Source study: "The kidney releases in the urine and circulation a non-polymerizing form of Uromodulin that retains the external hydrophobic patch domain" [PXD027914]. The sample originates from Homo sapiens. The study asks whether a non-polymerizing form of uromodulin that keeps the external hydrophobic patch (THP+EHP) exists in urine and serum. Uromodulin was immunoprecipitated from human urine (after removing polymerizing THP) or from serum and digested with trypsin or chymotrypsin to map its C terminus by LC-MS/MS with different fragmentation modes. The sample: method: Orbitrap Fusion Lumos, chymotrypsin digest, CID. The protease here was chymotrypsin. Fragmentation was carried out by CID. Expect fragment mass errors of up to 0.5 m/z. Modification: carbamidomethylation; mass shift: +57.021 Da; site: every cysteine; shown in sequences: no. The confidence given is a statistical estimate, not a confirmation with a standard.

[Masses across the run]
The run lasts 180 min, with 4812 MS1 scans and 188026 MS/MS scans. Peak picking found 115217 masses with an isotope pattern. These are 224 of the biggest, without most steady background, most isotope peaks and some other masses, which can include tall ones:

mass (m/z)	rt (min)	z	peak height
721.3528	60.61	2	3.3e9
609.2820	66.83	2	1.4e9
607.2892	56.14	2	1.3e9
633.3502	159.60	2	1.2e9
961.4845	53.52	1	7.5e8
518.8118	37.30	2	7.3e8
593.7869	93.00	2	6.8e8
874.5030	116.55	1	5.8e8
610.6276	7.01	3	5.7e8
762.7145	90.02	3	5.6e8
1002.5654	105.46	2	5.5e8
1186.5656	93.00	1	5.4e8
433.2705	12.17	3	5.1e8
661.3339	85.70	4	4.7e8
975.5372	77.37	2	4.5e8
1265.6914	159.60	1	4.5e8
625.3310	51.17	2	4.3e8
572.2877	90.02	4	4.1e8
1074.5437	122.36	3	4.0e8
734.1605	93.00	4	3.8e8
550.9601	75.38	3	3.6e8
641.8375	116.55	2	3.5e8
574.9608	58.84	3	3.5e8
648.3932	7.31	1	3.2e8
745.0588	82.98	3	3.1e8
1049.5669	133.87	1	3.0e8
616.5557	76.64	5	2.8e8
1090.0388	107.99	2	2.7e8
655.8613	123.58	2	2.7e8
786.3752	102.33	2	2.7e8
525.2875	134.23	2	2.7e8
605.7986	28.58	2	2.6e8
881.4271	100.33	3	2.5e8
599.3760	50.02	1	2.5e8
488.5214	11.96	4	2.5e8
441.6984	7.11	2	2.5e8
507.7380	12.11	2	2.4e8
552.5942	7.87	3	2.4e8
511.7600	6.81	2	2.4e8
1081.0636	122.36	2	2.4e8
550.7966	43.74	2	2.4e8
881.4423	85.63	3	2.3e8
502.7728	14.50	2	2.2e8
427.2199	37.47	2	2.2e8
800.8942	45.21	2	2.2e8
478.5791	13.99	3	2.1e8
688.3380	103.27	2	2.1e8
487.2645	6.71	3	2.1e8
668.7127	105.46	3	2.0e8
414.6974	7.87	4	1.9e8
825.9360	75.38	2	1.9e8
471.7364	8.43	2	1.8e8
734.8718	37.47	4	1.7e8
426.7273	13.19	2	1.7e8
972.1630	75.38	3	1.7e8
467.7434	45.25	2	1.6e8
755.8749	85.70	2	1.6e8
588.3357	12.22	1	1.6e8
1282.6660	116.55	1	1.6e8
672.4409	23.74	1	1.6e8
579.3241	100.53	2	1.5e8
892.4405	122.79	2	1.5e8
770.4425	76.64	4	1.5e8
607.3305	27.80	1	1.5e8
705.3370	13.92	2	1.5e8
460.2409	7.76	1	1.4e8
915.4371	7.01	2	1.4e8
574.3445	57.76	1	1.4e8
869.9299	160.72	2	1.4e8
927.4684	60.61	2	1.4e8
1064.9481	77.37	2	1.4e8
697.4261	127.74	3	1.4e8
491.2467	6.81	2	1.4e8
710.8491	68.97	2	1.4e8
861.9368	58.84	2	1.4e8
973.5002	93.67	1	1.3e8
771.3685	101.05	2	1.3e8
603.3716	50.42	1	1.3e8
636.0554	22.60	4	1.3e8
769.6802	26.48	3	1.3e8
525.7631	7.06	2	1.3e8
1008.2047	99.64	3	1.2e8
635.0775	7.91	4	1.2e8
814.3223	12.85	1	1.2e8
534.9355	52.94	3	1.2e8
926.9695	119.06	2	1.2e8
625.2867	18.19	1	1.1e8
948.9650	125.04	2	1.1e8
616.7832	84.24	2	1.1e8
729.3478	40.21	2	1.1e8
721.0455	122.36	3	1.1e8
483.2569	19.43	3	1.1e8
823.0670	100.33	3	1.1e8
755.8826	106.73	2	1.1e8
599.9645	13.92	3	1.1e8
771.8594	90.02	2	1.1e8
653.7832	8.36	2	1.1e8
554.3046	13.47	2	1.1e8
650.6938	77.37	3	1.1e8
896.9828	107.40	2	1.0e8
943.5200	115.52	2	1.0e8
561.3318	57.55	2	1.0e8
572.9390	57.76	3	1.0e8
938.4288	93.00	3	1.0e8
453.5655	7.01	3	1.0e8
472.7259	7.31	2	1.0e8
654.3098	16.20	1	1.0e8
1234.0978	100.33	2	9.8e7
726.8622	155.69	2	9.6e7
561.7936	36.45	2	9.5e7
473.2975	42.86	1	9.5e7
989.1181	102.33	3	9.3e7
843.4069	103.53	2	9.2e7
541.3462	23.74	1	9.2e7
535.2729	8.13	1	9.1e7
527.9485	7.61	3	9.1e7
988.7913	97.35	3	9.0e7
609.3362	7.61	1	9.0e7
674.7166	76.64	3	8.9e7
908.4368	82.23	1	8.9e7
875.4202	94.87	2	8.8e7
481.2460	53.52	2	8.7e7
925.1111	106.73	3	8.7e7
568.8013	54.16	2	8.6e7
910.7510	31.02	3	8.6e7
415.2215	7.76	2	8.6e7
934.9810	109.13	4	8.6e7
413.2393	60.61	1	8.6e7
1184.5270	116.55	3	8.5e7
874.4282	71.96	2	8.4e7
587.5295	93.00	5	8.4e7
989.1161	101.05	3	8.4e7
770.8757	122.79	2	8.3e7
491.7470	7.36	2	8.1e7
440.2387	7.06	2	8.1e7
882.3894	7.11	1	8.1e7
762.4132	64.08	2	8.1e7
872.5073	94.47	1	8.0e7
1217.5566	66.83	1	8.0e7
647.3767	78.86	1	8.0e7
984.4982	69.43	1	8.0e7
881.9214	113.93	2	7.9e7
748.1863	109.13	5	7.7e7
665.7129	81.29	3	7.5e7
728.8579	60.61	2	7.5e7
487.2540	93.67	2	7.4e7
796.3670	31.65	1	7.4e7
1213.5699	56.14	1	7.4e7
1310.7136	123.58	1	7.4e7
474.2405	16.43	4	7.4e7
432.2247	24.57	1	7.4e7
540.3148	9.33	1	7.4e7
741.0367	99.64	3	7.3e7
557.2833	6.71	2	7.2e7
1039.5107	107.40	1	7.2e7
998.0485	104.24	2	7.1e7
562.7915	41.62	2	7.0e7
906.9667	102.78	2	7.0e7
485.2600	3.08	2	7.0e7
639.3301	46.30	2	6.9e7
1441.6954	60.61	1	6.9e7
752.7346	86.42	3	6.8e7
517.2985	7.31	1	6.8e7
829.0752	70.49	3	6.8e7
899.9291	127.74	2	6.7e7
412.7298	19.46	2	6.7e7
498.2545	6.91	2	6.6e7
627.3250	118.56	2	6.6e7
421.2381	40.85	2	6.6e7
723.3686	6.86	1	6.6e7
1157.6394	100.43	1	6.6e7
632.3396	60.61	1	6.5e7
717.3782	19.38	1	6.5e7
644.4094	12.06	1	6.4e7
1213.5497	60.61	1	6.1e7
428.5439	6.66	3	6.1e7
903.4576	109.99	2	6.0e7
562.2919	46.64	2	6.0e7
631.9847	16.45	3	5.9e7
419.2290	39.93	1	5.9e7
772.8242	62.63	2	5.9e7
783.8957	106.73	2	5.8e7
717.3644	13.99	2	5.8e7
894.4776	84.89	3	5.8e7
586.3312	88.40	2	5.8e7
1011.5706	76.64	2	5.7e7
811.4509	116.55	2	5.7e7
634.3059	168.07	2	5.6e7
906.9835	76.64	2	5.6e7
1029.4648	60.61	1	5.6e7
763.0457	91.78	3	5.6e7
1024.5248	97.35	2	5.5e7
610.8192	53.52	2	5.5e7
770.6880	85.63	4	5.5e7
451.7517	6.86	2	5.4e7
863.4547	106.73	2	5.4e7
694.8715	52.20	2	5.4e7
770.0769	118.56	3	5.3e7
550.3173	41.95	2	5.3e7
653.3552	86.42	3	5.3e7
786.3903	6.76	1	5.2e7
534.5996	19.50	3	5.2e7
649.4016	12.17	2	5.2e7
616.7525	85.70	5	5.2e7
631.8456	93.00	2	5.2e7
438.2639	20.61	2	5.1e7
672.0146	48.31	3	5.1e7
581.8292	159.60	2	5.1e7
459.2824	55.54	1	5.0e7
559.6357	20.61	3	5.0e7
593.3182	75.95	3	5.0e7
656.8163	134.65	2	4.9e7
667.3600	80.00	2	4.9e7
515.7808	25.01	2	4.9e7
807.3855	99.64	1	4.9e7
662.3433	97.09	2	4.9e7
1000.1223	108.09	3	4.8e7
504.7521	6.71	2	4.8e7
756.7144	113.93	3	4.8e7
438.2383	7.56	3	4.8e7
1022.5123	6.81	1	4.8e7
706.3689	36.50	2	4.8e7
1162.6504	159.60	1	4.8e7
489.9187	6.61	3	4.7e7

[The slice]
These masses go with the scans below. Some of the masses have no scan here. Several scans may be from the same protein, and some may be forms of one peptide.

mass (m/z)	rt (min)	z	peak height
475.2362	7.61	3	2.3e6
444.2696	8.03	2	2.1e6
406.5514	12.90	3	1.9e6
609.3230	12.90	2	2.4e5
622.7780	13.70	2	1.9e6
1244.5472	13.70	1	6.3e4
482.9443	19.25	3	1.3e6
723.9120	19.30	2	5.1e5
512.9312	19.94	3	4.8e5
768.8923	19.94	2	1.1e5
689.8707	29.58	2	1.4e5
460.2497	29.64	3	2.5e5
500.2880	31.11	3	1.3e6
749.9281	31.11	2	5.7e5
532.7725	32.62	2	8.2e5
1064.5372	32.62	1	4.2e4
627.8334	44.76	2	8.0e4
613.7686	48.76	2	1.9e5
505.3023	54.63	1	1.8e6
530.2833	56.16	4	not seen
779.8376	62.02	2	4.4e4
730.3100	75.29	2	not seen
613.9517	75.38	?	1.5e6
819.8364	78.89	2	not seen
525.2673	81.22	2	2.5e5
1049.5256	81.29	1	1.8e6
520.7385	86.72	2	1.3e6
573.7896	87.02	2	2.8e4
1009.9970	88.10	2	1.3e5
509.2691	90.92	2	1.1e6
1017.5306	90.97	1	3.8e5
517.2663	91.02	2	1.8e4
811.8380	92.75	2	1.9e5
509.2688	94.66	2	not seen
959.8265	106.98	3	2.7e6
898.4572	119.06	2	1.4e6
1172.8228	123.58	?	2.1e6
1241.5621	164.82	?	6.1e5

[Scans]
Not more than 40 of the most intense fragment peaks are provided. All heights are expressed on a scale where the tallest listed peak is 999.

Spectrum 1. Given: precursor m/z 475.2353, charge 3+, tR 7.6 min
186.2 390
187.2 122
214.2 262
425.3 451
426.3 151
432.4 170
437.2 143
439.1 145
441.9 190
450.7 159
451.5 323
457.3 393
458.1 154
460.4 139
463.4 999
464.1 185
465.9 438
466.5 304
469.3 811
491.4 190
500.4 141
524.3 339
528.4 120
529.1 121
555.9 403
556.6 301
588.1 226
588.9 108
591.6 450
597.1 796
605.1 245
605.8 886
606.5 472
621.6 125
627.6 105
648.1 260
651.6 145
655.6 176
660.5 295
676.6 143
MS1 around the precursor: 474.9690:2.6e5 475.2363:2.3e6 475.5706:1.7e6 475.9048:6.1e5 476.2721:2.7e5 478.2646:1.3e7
Putative peptide: NVQREN[+0.9840]GTVSRY - 95%
Protein: Alpha-1-acid glycoprotein 2 (ORM2, P19652)
Matched peaks:
y3+: 425.3
y4+: 524.3
y8++: 464.1
y10++: 605.8
y11++: 655.6
b2+: 214.2
b8++: 450.7
b9++: 500.4
b8-H2O++: 441.9
b9-H2O++: 491.4
a2+: 186.2
prec-H2O+++: 469.3
y3+ M+1: 426.3

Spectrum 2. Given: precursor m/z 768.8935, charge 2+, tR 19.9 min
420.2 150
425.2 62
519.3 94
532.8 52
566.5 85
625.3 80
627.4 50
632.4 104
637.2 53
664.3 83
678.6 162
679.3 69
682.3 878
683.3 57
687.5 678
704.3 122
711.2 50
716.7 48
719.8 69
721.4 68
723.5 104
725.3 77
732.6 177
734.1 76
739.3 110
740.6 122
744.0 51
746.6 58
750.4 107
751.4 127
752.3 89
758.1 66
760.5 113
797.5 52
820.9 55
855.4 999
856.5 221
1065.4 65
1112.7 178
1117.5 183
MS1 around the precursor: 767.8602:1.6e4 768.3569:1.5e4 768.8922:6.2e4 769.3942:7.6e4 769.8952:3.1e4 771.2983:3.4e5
Putative peptide: LNVQREN[+0.9840]GTVSRY - 90%
Protein: Alpha-1-acid glycoprotein 2 (ORM2, P19652)
Matched peaks:
y3+: 425.2
y5+: 625.3
y6+: 682.3
y7+: 797.5
b6+: 740.6
b7+: 855.4
b10+: 1112.7
b12++: 678.6
y6-H2O+: 664.3
y9-NH3+: 1065.4
y9-H2O++: 532.8
b6-NH3+: 723.5
y6+ M+1: 683.3
b7+ M+1: 856.5

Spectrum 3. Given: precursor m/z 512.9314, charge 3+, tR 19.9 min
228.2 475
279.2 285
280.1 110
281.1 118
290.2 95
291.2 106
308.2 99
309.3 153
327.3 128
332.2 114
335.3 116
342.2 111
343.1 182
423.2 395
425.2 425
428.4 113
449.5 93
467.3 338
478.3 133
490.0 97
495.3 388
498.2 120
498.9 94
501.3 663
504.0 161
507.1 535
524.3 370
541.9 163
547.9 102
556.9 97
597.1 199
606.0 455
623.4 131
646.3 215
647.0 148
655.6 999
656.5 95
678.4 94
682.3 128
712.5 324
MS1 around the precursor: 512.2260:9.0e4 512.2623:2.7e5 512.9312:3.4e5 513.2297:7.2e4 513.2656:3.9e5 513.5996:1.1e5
The same neutral mass as scan 2, at another charge and at about the same time. Shared peaks include that scan's b12++, y3+ and y6+.
Putative peptide: LNVQREN[+0.9840]GTVSRY - 95%
Protein: Alpha-1-acid glycoprotein 2 (ORM2, P19652)
Matched peaks:
y3+: 425.2
y4+: 524.3
y6+: 682.3
y9++: 541.9
y10++: 606.0
y11++: 655.6
y12++: 712.5
b2+: 228.2
b3+: 327.3
b7++: 428.4
b10++: 556.9
b12++: 678.4
b10-H2O++: 547.9

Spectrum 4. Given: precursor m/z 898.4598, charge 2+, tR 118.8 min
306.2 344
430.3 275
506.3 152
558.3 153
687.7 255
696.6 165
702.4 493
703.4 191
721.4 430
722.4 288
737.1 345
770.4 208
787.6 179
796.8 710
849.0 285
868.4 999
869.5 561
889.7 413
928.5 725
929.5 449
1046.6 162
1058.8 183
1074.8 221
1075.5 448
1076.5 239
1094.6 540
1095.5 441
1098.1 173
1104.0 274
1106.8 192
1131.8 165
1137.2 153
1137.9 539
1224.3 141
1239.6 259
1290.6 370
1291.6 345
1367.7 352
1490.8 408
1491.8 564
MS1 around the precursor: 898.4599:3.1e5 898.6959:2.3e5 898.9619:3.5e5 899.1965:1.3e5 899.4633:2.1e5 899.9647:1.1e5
Putative peptide: CLVKGYFPEPVTVTW - 99%
Matched peaks:
y2+: 306.2
y4+: 506.3
y6+: 702.4
y8+: 928.5
y9+: 1075.5
b5+: 558.3
b6+: 721.4
b7+: 868.4
b9+: 1094.6
b11+: 1290.6
b12++: 696.6
b13+: 1490.8
prec-H2O++: 889.7
b7+ M+1: 869.5
y8+ M+1: 929.5
b9+ M+1: 1095.5
b11+ M+1: 1291.6

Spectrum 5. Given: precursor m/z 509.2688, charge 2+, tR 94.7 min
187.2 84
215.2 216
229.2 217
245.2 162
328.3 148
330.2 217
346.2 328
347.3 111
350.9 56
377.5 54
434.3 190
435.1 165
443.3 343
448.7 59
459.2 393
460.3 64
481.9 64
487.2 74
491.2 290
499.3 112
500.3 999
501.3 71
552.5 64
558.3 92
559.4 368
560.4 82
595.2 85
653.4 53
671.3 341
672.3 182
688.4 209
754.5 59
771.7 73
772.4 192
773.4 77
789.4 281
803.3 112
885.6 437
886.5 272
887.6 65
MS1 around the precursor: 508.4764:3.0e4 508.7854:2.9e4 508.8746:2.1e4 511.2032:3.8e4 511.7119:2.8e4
Putative peptide: DIVMTQTPL - 99%
Protein: Immunoglobulin kappa variable 2-40 (IGKV2-40, A0A087WW87) (or a close relative)
Matched peaks:
y3+: 330.2
y5+: 559.4
b3+: 328.3
b4+: 459.2
b6+: 688.4
y8-NH3+: 885.6
b6-NH3+: 671.3
y2+ or b2+: 229.2
b7-NH3+ or y7-NH3+: 772.4
y7+ or b7+: 789.4
prec-H2O++: 500.3
b4+ M+1: 460.3
b6-NH3+ M+1: 672.3

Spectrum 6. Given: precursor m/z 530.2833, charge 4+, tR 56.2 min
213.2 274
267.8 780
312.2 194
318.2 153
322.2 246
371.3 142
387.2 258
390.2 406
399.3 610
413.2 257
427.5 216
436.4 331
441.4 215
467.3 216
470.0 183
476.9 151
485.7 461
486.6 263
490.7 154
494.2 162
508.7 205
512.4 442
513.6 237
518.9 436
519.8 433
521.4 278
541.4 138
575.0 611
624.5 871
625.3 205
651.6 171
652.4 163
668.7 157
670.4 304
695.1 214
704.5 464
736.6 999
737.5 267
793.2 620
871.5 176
Putative peptide: VMRVGTGGIVGSKGDGIPDRF - 99%
Protein: Immunoglobulin lambda variable 9-49 (IGLV9-49, A0A0B4J1Y8)
Matched peaks:
y2+: 322.2
y4++: 267.8
y6+: 704.5
y11++: 575.0
y12++: 624.5
b3+: 387.2
b9+: 871.5
b9++: 436.4
b10++: 485.7
b16++: 736.6
b17++: 793.2
b2-H2O+: 213.2
b10-H2O++: 476.9

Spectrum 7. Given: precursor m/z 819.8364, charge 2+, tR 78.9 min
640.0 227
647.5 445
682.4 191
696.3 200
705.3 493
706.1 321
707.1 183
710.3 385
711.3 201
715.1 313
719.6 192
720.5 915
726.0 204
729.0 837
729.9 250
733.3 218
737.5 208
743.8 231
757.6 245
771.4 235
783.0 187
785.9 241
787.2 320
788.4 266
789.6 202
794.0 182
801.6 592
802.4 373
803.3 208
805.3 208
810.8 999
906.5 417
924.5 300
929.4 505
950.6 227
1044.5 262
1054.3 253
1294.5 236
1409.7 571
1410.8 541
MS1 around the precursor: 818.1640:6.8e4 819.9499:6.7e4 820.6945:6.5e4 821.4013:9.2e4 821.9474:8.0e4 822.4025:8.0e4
Putative peptide: TMTNM[+15.9949]DPVDTATYY - 55%; TM[+15.9949]TNMDPVDTATYY - 35%
These differ only in where the modification sits.
Protein: Immunoglobulin heavy variable 2-5 (IGHV2-5, P01817) (or a close relative)
Matched peaks (best match):
y6+: 733.3
y8+: 929.4
y9+: 1044.5
b6+: 710.3
b8+: 906.5
b12+: 1294.5
prec-H2O++: 810.8
b6+ M+1: 711.3

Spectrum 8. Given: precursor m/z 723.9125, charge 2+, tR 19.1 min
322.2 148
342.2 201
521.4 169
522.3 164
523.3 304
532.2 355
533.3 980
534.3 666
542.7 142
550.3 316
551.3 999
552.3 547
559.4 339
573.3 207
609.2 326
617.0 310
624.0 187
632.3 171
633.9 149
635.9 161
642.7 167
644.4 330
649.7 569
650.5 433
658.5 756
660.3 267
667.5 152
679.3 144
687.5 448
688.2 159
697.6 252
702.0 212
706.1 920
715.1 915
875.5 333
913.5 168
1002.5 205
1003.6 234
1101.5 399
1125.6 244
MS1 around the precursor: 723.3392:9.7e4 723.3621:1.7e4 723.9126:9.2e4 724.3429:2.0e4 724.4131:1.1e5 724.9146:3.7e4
Putative peptide: TITKDTSKNQVVL - 99%
Protein: Immunoglobulin heavy variable 2-5 (IGHV2-5, P01817)
Matched peaks:
y9+: 1003.6
y11++: 617.0
b5+: 559.4
b6+: 660.3
b8+: 875.5
b12++: 658.5
a6+: 632.3
prec-H2O++: 715.1

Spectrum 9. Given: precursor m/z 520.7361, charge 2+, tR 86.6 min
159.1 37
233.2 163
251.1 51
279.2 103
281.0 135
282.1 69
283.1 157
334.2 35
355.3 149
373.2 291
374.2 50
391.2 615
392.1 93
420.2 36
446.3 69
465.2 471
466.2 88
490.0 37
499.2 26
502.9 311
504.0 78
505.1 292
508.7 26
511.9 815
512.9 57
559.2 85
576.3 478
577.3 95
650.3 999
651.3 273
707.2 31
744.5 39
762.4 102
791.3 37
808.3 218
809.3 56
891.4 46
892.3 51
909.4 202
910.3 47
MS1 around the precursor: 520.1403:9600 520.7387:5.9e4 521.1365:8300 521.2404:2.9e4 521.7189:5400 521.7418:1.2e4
Putative peptide: DYWGQGTTL - 99%
Matched peaks:
y2+: 233.2
y3+: 334.2
y4+: 391.2
y6+: 576.3
y7+: 762.4
b2+: 279.2
b3+: 465.2
b5+: 650.3
b6+: 707.2
b7+: 808.3
b8+: 909.4
y4-H2O+: 373.2
y6-NH3+: 559.2
y7-H2O+: 744.5
b7-NH3+: 791.3
b8-H2O+: 891.4
b8-NH3+: 892.3
a2+: 251.1
prec-H2O++: 511.9
imm W: 159.1
y4-H2O+ M+1: 374.2
y4+ M+1: 392.1
b3+ M+1: 466.2
y6+ M+1: 577.3
b5+ M+1: 651.3
b7+ M+1: 809.3
b8+ M+1: 910.3

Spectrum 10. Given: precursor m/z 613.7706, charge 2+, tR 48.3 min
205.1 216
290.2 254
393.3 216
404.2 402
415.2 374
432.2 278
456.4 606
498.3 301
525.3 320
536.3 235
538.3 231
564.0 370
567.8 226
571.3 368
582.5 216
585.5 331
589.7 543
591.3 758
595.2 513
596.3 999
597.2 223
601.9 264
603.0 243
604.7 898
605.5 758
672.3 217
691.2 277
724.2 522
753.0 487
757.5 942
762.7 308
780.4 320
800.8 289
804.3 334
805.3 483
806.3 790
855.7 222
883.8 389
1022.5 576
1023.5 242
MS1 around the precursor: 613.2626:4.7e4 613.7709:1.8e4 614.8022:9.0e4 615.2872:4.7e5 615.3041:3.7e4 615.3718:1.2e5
Putative peptide: GSYLDDEKNW - 99%
Protein: Alpha-1-acid glycoprotein 2 (ORM2, P19652)
Matched peaks:
y1+: 205.1
y5+: 691.2
y6+: 806.3
y9++: 585.5
b5+: 536.3
b7+: 780.4
b9+: 1022.5
b3-H2O+: 290.2
a4+: 393.3
prec-H2O++: 604.7
b9+ M+1: 1023.5

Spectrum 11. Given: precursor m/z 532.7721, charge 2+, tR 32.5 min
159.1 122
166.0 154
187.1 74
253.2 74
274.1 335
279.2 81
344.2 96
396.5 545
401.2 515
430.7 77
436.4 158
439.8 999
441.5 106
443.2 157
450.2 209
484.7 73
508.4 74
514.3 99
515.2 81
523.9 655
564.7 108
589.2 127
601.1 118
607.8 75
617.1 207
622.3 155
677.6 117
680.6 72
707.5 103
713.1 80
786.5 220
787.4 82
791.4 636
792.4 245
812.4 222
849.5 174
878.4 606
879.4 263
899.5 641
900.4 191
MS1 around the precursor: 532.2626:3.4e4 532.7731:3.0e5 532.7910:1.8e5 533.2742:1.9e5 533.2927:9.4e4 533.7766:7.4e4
Putative peptide: SVSPGERVSF - 99%
Matched peaks:
y1+: 166.0
y2+: 253.2
y4+: 508.4
y7+: 791.4
y7++: 396.5
y8+: 878.4
y8++: 439.8
b2+: 187.1
b3+: 274.1
b8+: 812.4
b9+: 899.5
b9++: 450.2
y8-H2O++: 430.7
a2+: 159.1
prec-H2O++: 523.9
y7+ M+1: 792.4
y8+ M+1: 879.4
b9+ M+1: 900.4

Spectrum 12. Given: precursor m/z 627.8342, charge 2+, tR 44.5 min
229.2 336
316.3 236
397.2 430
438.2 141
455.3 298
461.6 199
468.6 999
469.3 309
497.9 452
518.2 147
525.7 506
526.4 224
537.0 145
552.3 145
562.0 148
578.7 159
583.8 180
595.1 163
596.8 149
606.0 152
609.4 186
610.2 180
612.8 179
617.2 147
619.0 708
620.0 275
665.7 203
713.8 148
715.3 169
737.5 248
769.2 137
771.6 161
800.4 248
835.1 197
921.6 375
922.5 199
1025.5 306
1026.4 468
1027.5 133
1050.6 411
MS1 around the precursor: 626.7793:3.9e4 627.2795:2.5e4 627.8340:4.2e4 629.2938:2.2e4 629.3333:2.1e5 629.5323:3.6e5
Putative peptide: VRQAPGQALEW - 99%
Protein: Immunoglobulin heavy variable 1-45 (IGHV1-45, A0A0A0MS14)
Matched peaks:
y4+: 518.2
y7+: 800.4
b4+: 455.3
b5+: 552.3
b6+: 609.4
b7+: 737.5
b9+: 921.6
b10+: 1050.6
y2-H2O+: 316.3
b4-NH3+: 438.2
prec-H2O++: 619.0
b9+ M+1: 922.5

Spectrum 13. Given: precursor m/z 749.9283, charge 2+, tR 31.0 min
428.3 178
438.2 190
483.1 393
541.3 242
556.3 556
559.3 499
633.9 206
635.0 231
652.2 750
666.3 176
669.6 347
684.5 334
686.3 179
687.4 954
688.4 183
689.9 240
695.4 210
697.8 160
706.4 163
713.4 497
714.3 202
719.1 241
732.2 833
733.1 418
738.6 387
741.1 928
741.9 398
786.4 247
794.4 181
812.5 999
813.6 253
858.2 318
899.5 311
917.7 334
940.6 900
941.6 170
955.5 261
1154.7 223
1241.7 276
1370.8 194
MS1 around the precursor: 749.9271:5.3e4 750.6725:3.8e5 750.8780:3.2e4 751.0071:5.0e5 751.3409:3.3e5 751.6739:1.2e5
Putative peptide: KESGPTLVKPTQTL - 99%
Protein: Immunoglobulin heavy variable 2-5 (IGHV2-5, P01817)
Matched peaks:
y5+: 559.3
y6+: 687.4
y7+: 786.4
y8+: 899.5
y11+: 1154.7
y12+: 1241.7
y13+: 1370.8
y13++: 686.3
b7+: 713.4
b8+: 812.5
b9+: 940.6
b12++: 633.9
b13++: 684.5
y5-H2O+: 541.3
b7-H2O+: 695.4
b8-H2O+: 794.4
prec-H2O++: 741.1
y6+ M+1: 688.4
b7+ M+1: 714.3
b8+ M+1: 813.6
b9+ M+1: 941.6

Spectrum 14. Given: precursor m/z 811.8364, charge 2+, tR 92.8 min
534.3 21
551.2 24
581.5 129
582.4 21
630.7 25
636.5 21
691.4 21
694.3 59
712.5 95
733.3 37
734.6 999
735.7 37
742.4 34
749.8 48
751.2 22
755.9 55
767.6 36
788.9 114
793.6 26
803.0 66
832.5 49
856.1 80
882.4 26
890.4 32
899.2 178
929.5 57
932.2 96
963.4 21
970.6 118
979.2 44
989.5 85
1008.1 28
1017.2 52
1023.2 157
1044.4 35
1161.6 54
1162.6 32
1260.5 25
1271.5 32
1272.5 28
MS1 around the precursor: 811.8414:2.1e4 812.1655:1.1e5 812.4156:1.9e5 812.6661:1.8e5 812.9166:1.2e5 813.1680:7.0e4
Putative peptide: TMTNMDPVDTATYY - 90%
Protein: Immunoglobulin heavy variable 2-5 (IGHV2-5, P01817) (or a close relative)
Matched peaks:
y6+: 733.3
y7+: 832.5
y8+: 929.5
y9+: 1044.4
b6+: 694.3
b8+: 890.4
y11-H2O+: 1271.5
b12-H2O+: 1260.5
a5+: 551.2
prec-H2O++: 803.0

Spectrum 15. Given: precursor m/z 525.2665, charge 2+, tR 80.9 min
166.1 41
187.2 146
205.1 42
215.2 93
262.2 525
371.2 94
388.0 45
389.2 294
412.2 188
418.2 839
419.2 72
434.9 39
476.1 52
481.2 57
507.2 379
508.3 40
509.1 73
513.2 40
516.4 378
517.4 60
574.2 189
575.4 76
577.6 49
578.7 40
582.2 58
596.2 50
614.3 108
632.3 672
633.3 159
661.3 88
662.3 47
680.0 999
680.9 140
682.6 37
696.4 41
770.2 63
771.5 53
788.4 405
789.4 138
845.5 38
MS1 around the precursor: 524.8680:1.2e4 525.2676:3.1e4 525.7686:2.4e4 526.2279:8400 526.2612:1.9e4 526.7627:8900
Putative peptide: SLSTSGVGVGW - 99%
Protein: Immunoglobulin heavy variable 2-5 (IGHV2-5, P01817)
Matched peaks:
y1+: 205.1
y2+: 262.2
y4+: 418.2
y6+: 574.2
y7+: 661.3
b4+: 389.2
b5+: 476.1
b7+: 632.3
b9+: 788.4
b10+: 845.5
y1-H2O+: 187.2
b4-H2O+: 371.2
b7-H2O+: 614.3
prec-H2O++: 516.4
y4+ M+1: 419.2
y6+ M+1: 575.4
b7+ M+1: 633.3
y7+ M+1: 662.3
b9+ M+1: 789.4

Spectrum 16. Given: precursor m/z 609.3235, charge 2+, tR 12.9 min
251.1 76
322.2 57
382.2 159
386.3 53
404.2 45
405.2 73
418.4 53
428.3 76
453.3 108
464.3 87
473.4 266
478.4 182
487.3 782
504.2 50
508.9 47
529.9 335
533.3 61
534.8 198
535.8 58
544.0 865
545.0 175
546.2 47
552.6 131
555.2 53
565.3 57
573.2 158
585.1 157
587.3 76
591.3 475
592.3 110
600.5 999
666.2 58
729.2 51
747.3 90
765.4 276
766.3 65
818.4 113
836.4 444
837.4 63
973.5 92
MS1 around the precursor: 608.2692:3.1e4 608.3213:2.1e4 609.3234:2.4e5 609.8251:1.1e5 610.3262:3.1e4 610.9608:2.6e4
Putative peptide: EGGREHVAHLL - 99%
Protein: Alpha-1-acid glycoprotein 2 (ORM2, P19652)
Matched peaks:
y4+: 453.3
b6+: 666.2
b7+: 765.4
b8+: 836.4
b9+: 973.5
b9++: 487.3
b10++: 544.0
b7-H2O+: 747.3
y3+ or b4-H2O+: 382.2
y7+ or b8-H2O+: 818.4
prec-H2O++: 600.5
b7+ M+1: 766.3
b8+ M+1: 837.4

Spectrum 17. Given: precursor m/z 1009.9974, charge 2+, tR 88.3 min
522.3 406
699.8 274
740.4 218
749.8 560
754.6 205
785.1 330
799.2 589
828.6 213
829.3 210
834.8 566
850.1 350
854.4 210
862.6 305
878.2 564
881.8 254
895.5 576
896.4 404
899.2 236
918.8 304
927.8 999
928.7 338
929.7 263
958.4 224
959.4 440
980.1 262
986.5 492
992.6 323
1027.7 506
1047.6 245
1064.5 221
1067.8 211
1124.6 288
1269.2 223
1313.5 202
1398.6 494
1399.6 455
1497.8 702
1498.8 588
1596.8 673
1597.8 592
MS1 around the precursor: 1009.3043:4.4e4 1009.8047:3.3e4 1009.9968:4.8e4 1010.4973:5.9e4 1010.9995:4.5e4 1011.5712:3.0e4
Putative peptide: no peptide assigned

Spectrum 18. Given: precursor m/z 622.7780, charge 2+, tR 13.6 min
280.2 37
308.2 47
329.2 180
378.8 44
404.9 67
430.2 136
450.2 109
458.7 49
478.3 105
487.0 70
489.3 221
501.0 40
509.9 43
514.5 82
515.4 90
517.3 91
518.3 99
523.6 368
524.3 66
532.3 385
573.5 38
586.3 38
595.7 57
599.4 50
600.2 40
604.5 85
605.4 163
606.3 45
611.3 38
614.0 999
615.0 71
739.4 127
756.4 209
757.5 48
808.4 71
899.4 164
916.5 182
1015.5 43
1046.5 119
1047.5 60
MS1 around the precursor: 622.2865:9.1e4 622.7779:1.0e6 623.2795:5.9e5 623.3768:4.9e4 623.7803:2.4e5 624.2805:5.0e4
Putative peptide: QTRQNQCFY - 99%
Protein: Alpha-1-acid glycoprotein 2 (ORM2, P19652)
Matched peaks:
y2+: 329.2
y3+: 489.3
y7+: 1015.5
b4+: 514.5
b6+: 756.4
b7+: 916.5
b8++: 532.3
b5-NH3+: 611.3
b6-NH3+: 739.4
b7-NH3+: 899.4
b8-NH3+: 1046.5
prec-H2O++: 614.0
b6+ M+1: 757.5
b8-NH3+ M+1: 1047.5

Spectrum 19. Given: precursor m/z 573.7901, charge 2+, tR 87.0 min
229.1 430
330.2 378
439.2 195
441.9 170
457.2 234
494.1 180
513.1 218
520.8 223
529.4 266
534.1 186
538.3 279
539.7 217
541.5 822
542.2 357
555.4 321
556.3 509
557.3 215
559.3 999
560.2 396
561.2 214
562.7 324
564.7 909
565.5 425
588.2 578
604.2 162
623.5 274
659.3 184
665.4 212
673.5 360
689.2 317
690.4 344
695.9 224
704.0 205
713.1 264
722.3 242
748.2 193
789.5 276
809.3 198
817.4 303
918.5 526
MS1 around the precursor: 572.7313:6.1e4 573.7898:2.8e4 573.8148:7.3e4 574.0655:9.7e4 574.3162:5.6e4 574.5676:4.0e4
Compared with scan 5, this peptide measures about 129.04 Da heavier. Shared peaks include scan 5's y5+. Moved by the same mass: that scan's b3+ to 457.2 (b4+ here), b4+ to 588.2 (b5+ here), b6+ to 817.4 (b7+ here).
Putative peptide: EDIVMTQTPL - 99%
Protein: Immunoglobulin kappa variable 2-40 (IGKV2-40, A0A087WW87)
Matched peaks:
y2+: 229.1
y5+: 559.3
y6+: 690.4
y7+: 789.5
b4+: 457.2
b5+: 588.2
b6+: 689.2
b7+: 817.4
b8+: 918.5
b4-H2O+: 439.2
y3+ or a3+: 330.2
prec-H2O++: 564.7
y5+ M+1: 560.2

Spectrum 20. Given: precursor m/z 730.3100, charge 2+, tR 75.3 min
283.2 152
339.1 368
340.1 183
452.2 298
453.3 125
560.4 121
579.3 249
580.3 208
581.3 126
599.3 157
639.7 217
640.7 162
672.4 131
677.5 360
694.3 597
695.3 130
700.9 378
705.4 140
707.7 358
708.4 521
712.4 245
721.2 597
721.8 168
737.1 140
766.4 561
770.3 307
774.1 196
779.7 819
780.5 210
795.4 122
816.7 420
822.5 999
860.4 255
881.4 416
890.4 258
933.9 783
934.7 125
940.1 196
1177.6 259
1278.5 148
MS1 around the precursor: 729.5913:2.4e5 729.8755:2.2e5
Compared with scan 14, this peptide measures about 163.05 Da lighter. Shared peaks include scan 14's b6+ and b8+. Shifted by that mass: scan 14's y8+ to 766.4 (y7+ here), y9+ to 881.4 (y8+ here).
Putative peptide: TMTNMDPVDTATY - 90%
Protein: Immunoglobulin heavy variable 2-5 (IGHV2-5, P01817) (or a close relative)
Matched peaks:
y2+: 283.2
y7+: 766.4
y8+: 881.4
b5+: 579.3
b6+: 694.3
b8+: 890.4
b11+: 1177.6
b12+: 1278.5
prec-H2O++: 721.2
b6+ M+1: 695.3

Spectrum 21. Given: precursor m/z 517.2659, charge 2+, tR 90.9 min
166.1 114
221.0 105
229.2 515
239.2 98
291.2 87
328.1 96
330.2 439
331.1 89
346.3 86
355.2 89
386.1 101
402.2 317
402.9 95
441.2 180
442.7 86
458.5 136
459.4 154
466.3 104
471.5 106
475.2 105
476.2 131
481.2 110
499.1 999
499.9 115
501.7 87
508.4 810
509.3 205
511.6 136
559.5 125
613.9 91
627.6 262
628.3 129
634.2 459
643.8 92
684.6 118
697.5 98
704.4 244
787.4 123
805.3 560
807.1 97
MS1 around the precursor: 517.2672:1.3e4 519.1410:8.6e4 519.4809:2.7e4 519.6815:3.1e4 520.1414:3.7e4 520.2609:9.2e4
Against scan 5, this peptide measures about 15.99 Da heavier. Recurring here: scan 5's b3+, y3+ and y5+. Shifted by that mass: scan 5's b4+ to 475.2, b6+ to 704.4.
Putative peptide: DIVM[+15.9949]TQTPL - 99%
Protein: Immunoglobulin kappa variable 2-40 (IGKV2-40, A0A087WW87) (or a close relative)
Matched peaks:
y3+: 330.2
y5+: 559.5
b3+: 328.1
b4+: 475.2
b6+: 704.4
y4-NH3+: 441.2
y2+ or b2+: 229.2
b7-H2O+ or y7-H2O+: 787.4
y7+ or b7+: 805.3
prec-H2O++: 508.4

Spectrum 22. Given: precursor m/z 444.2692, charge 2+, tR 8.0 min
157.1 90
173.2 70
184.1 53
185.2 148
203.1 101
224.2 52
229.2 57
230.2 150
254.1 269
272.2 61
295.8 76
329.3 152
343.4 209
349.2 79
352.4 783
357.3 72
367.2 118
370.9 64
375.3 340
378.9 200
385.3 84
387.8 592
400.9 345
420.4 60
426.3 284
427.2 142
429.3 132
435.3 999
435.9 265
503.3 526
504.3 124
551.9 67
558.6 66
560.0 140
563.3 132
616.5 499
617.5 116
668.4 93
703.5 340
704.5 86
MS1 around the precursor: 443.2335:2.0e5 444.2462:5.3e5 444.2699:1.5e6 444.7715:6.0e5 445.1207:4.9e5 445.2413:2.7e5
Putative peptide: SPSLKSRL - 98%
Protein: Immunoglobulin heavy variable 2-5 (IGHV2-5, P01817)
Matched peaks:
y3+: 375.3
y4+: 503.3
y5+: 616.5
y6+: 703.5
y6++: 352.4
y7++: 400.9
b2+: 185.2
b3+: 272.2
b4+: 385.3
b7++: 378.9
b3-H2O+: 254.1
b4-H2O+: 367.2
a2+: 157.1
prec-H2O++: 435.3
y4+ M+1: 504.3
y5+ M+1: 617.5
y6+ M+1: 704.5

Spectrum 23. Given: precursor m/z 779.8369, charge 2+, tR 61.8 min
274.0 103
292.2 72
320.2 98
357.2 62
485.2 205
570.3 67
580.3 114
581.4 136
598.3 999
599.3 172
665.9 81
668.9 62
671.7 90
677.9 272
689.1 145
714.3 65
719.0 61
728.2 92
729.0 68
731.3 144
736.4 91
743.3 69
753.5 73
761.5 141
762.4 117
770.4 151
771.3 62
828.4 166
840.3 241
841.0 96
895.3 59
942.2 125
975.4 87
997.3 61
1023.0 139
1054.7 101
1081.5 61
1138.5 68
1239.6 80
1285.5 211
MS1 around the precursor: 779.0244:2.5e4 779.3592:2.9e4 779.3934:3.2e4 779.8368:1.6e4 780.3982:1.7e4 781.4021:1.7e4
Putative peptide: CIPRSDVM[+15.9949]YTDW - 99%
Protein: Alpha-1-acid glycoprotein 2 (ORM2, P19652)
Matched peaks:
y2+: 320.2
y5+: 731.3
y10+: 1285.5
b2+: 274.0
b7+: 828.4
b8+: 975.4
b9+: 1138.5
b10+: 1239.6
b11++: 677.9
y5-NH3+: 714.3

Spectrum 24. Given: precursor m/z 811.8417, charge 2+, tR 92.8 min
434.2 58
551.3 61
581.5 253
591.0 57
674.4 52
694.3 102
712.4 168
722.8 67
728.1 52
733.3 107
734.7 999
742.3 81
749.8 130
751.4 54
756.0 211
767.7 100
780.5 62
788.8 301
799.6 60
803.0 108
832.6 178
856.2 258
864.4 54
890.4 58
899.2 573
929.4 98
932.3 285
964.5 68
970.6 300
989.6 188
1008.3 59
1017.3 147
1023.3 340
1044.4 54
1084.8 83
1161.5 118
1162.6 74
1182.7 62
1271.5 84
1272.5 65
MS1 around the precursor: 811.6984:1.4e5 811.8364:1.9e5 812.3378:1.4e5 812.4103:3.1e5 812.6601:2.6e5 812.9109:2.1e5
The same precursor as scan 14 and at about the same time. Recurring here: scan 14's b6+, b8+, y6+, y7+, y8+ and y9+.
Putative peptide: TMTNMDPVDTATYY - 90%
Protein: Immunoglobulin heavy variable 2-5 (IGHV2-5, P01817) (or a close relative)
Matched peaks:
y6+: 733.3
y7+: 832.6
y8+: 929.4
y9+: 1044.4
b6+: 694.3
b8+: 890.4
y11-H2O+: 1271.5
a5+: 551.3
prec-H2O++: 803.0

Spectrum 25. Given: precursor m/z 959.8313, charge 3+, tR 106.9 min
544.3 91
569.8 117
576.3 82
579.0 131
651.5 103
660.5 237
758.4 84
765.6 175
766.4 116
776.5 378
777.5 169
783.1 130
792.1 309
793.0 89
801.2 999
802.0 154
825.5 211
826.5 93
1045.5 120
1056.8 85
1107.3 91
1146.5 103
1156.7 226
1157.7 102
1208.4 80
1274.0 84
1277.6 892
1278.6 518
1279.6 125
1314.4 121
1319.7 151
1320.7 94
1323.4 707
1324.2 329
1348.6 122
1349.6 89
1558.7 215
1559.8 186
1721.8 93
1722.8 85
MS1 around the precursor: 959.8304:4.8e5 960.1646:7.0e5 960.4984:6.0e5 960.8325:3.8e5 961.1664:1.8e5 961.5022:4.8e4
Putative peptide: no confident match

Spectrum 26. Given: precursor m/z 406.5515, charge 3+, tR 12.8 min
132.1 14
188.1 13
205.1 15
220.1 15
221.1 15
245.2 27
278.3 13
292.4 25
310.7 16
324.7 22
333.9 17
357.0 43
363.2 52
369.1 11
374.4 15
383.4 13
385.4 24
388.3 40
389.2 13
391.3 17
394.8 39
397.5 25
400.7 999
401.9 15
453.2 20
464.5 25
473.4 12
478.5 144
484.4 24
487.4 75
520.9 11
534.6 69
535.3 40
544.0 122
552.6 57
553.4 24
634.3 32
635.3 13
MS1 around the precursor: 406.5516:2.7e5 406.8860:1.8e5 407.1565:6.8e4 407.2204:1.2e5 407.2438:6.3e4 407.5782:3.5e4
Putative peptide: EGGREHVAHLL - 70%
Protein: Alpha-1-acid glycoprotein 2 (ORM2, P19652), if the peptide is right
Matched peaks:
y2+: 245.2
b9++: 487.4
b10++: 544.0
b9-H2O++: 478.5
prec-H2O+++: 400.7

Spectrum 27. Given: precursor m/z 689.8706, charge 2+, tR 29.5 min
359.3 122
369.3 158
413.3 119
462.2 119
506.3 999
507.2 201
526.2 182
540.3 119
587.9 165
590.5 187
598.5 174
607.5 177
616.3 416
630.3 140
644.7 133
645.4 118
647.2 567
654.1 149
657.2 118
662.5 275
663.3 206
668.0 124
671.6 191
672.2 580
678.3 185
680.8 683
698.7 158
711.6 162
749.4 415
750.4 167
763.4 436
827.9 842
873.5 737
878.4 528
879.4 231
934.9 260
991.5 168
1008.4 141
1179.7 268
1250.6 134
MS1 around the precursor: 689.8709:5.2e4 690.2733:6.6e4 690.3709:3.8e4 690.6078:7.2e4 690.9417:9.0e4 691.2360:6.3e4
Putative peptide: KASTLESGVPSRF - 99%
Matched peaks:
y4+: 506.3
y6+: 662.5
y7+: 749.4
y8+: 878.4
y9+: 991.5
y11+: 1179.7
y11++: 590.5
y12+: 1250.6
b6+: 630.3
b7++: 359.3
b9+: 873.5
b12++: 607.5
y6-NH3+: 645.4
prec-H2O++: 680.8
y4+ M+1: 507.2
y7+ M+1: 750.4
y8+ M+1: 879.4

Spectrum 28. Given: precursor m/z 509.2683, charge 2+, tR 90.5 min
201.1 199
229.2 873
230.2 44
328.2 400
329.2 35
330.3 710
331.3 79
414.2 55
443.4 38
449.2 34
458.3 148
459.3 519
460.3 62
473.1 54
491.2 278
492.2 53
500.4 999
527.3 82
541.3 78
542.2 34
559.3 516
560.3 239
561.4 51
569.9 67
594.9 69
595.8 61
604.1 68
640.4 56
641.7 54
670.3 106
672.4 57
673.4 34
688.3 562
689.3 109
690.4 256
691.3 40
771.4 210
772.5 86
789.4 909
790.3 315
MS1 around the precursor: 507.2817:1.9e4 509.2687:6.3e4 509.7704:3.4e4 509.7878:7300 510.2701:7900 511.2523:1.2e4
The same precursor as scan 5, but 4 min earlier. Recurring here: scan 5's b3+, b4+, b6+, y3+ and y5+.
Putative peptide: DIVMTQTPL - 99%
Protein: Immunoglobulin kappa variable 2-40 (IGKV2-40, A0A087WW87) (or a close relative)
Matched peaks:
y3+: 330.3
y4+: 458.3
y5+: 559.3
y6+: 690.4
y7+: 789.4
b3+: 328.2
b4+: 459.3
b6+: 688.3
y5-H2O+: 541.3
y6-H2O+: 672.4
b6-H2O+: 670.3
a2+: 201.1
y2+ or b2+: 229.2
y7-H2O+ or b7-H2O+: 771.4
prec-H2O++: 500.4
b4+ M+1: 460.3
b6+ M+1: 689.3
y6+ M+1: 691.3
y7+ M+1: 790.3

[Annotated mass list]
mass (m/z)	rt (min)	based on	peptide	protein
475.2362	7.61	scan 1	NVQREN[+0.9840]GTVSRY	ORM2
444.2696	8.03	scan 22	SPSLKSRL	IGHV2-5
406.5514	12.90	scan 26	EGGREHVAHLL (uncertain)	ORM2, if the peptide is right
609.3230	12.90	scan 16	EGGREHVAHLL	ORM2
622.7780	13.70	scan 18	QTRQNQCFY	ORM2
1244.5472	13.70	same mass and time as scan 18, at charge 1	QTRQNQCFY	ORM2
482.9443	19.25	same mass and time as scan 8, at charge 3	TITKDTSKNQVVL	IGHV2-5
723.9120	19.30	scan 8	TITKDTSKNQVVL	IGHV2-5
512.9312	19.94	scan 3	LNVQREN[+0.9840]GTVSRY	ORM2
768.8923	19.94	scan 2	LNVQREN[+0.9840]GTVSRY	ORM2
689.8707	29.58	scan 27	KASTLESGVPSRF	-
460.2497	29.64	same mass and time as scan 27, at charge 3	KASTLESGVPSRF	-
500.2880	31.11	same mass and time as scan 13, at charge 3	KESGPTLVKPTQTL	IGHV2-5
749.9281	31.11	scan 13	KESGPTLVKPTQTL	IGHV2-5
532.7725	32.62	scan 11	SVSPGERVSF	-
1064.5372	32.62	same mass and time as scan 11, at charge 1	SVSPGERVSF	-
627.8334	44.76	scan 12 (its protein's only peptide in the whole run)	VRQAPGQALEW	IGHV1-45 (rests on one peptide)
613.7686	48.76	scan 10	GSYLDDEKNW	ORM2
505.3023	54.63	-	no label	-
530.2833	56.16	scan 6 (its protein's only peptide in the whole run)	VMRVGTGGIVGSKGDGIPDRF	IGLV9-49 (rests on one peptide)
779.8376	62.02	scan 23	CIPRSDVM[+15.9949]YTDW	ORM2
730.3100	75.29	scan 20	TMTNMDPVDTATY	IGHV2-5 (or a close relative)
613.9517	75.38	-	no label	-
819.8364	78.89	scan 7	TMTNM[+15.9949]DPVDTATYY (site uncertain)	IGHV2-5 (or a close relative)
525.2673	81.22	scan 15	SLSTSGVGVGW	IGHV2-5
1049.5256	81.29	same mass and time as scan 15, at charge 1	SLSTSGVGVGW	IGHV2-5
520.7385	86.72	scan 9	DYWGQGTTL	-
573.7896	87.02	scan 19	EDIVMTQTPL	IGKV2-40
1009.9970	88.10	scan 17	no label	-
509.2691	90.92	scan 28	DIVMTQTPL	IGKV2-40 (or a close relative)
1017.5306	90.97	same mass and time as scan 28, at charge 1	DIVMTQTPL	IGKV2-40 (or a close relative)
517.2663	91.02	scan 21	DIVM[+15.9949]TQTPL	IGKV2-40 (or a close relative)
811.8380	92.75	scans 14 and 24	TMTNMDPVDTATYY	IGHV2-5 (or a close relative)
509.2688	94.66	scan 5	DIVMTQTPL	IGKV2-40 (or a close relative)
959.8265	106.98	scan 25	no label	-
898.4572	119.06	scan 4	CLVKGYFPEPVTVTW	-
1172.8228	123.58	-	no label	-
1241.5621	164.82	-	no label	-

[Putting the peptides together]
- Scans 1, 2, 3, 10, 16, 18 and 23: 6 peptides of Alpha-1-acid glycoprotein 2 (ORM2, P19652). These scans cover residues 84-92, 97-120, 131-140 and 167-178 of its 201 residues. Scan 26 may belong here too.
- Scans 5, 19, 21 and 28: 2 peptides of Immunoglobulin kappa variable 2-40 (IGKV2-40, A0A087WW87). These scans cover residues 20-29 of its 121 residues. 1 of the peptides could also come from a close relative.
- Scans 7, 8, 13, 14, 15, 20, 22 and 24: 6 peptides of Immunoglobulin heavy variable 2-5 (IGHV2-5, P01817). These scans cover residues 24-37, 47-57 and 81-115 of its 119 residues. 2 of the peptides could also come from a close relative.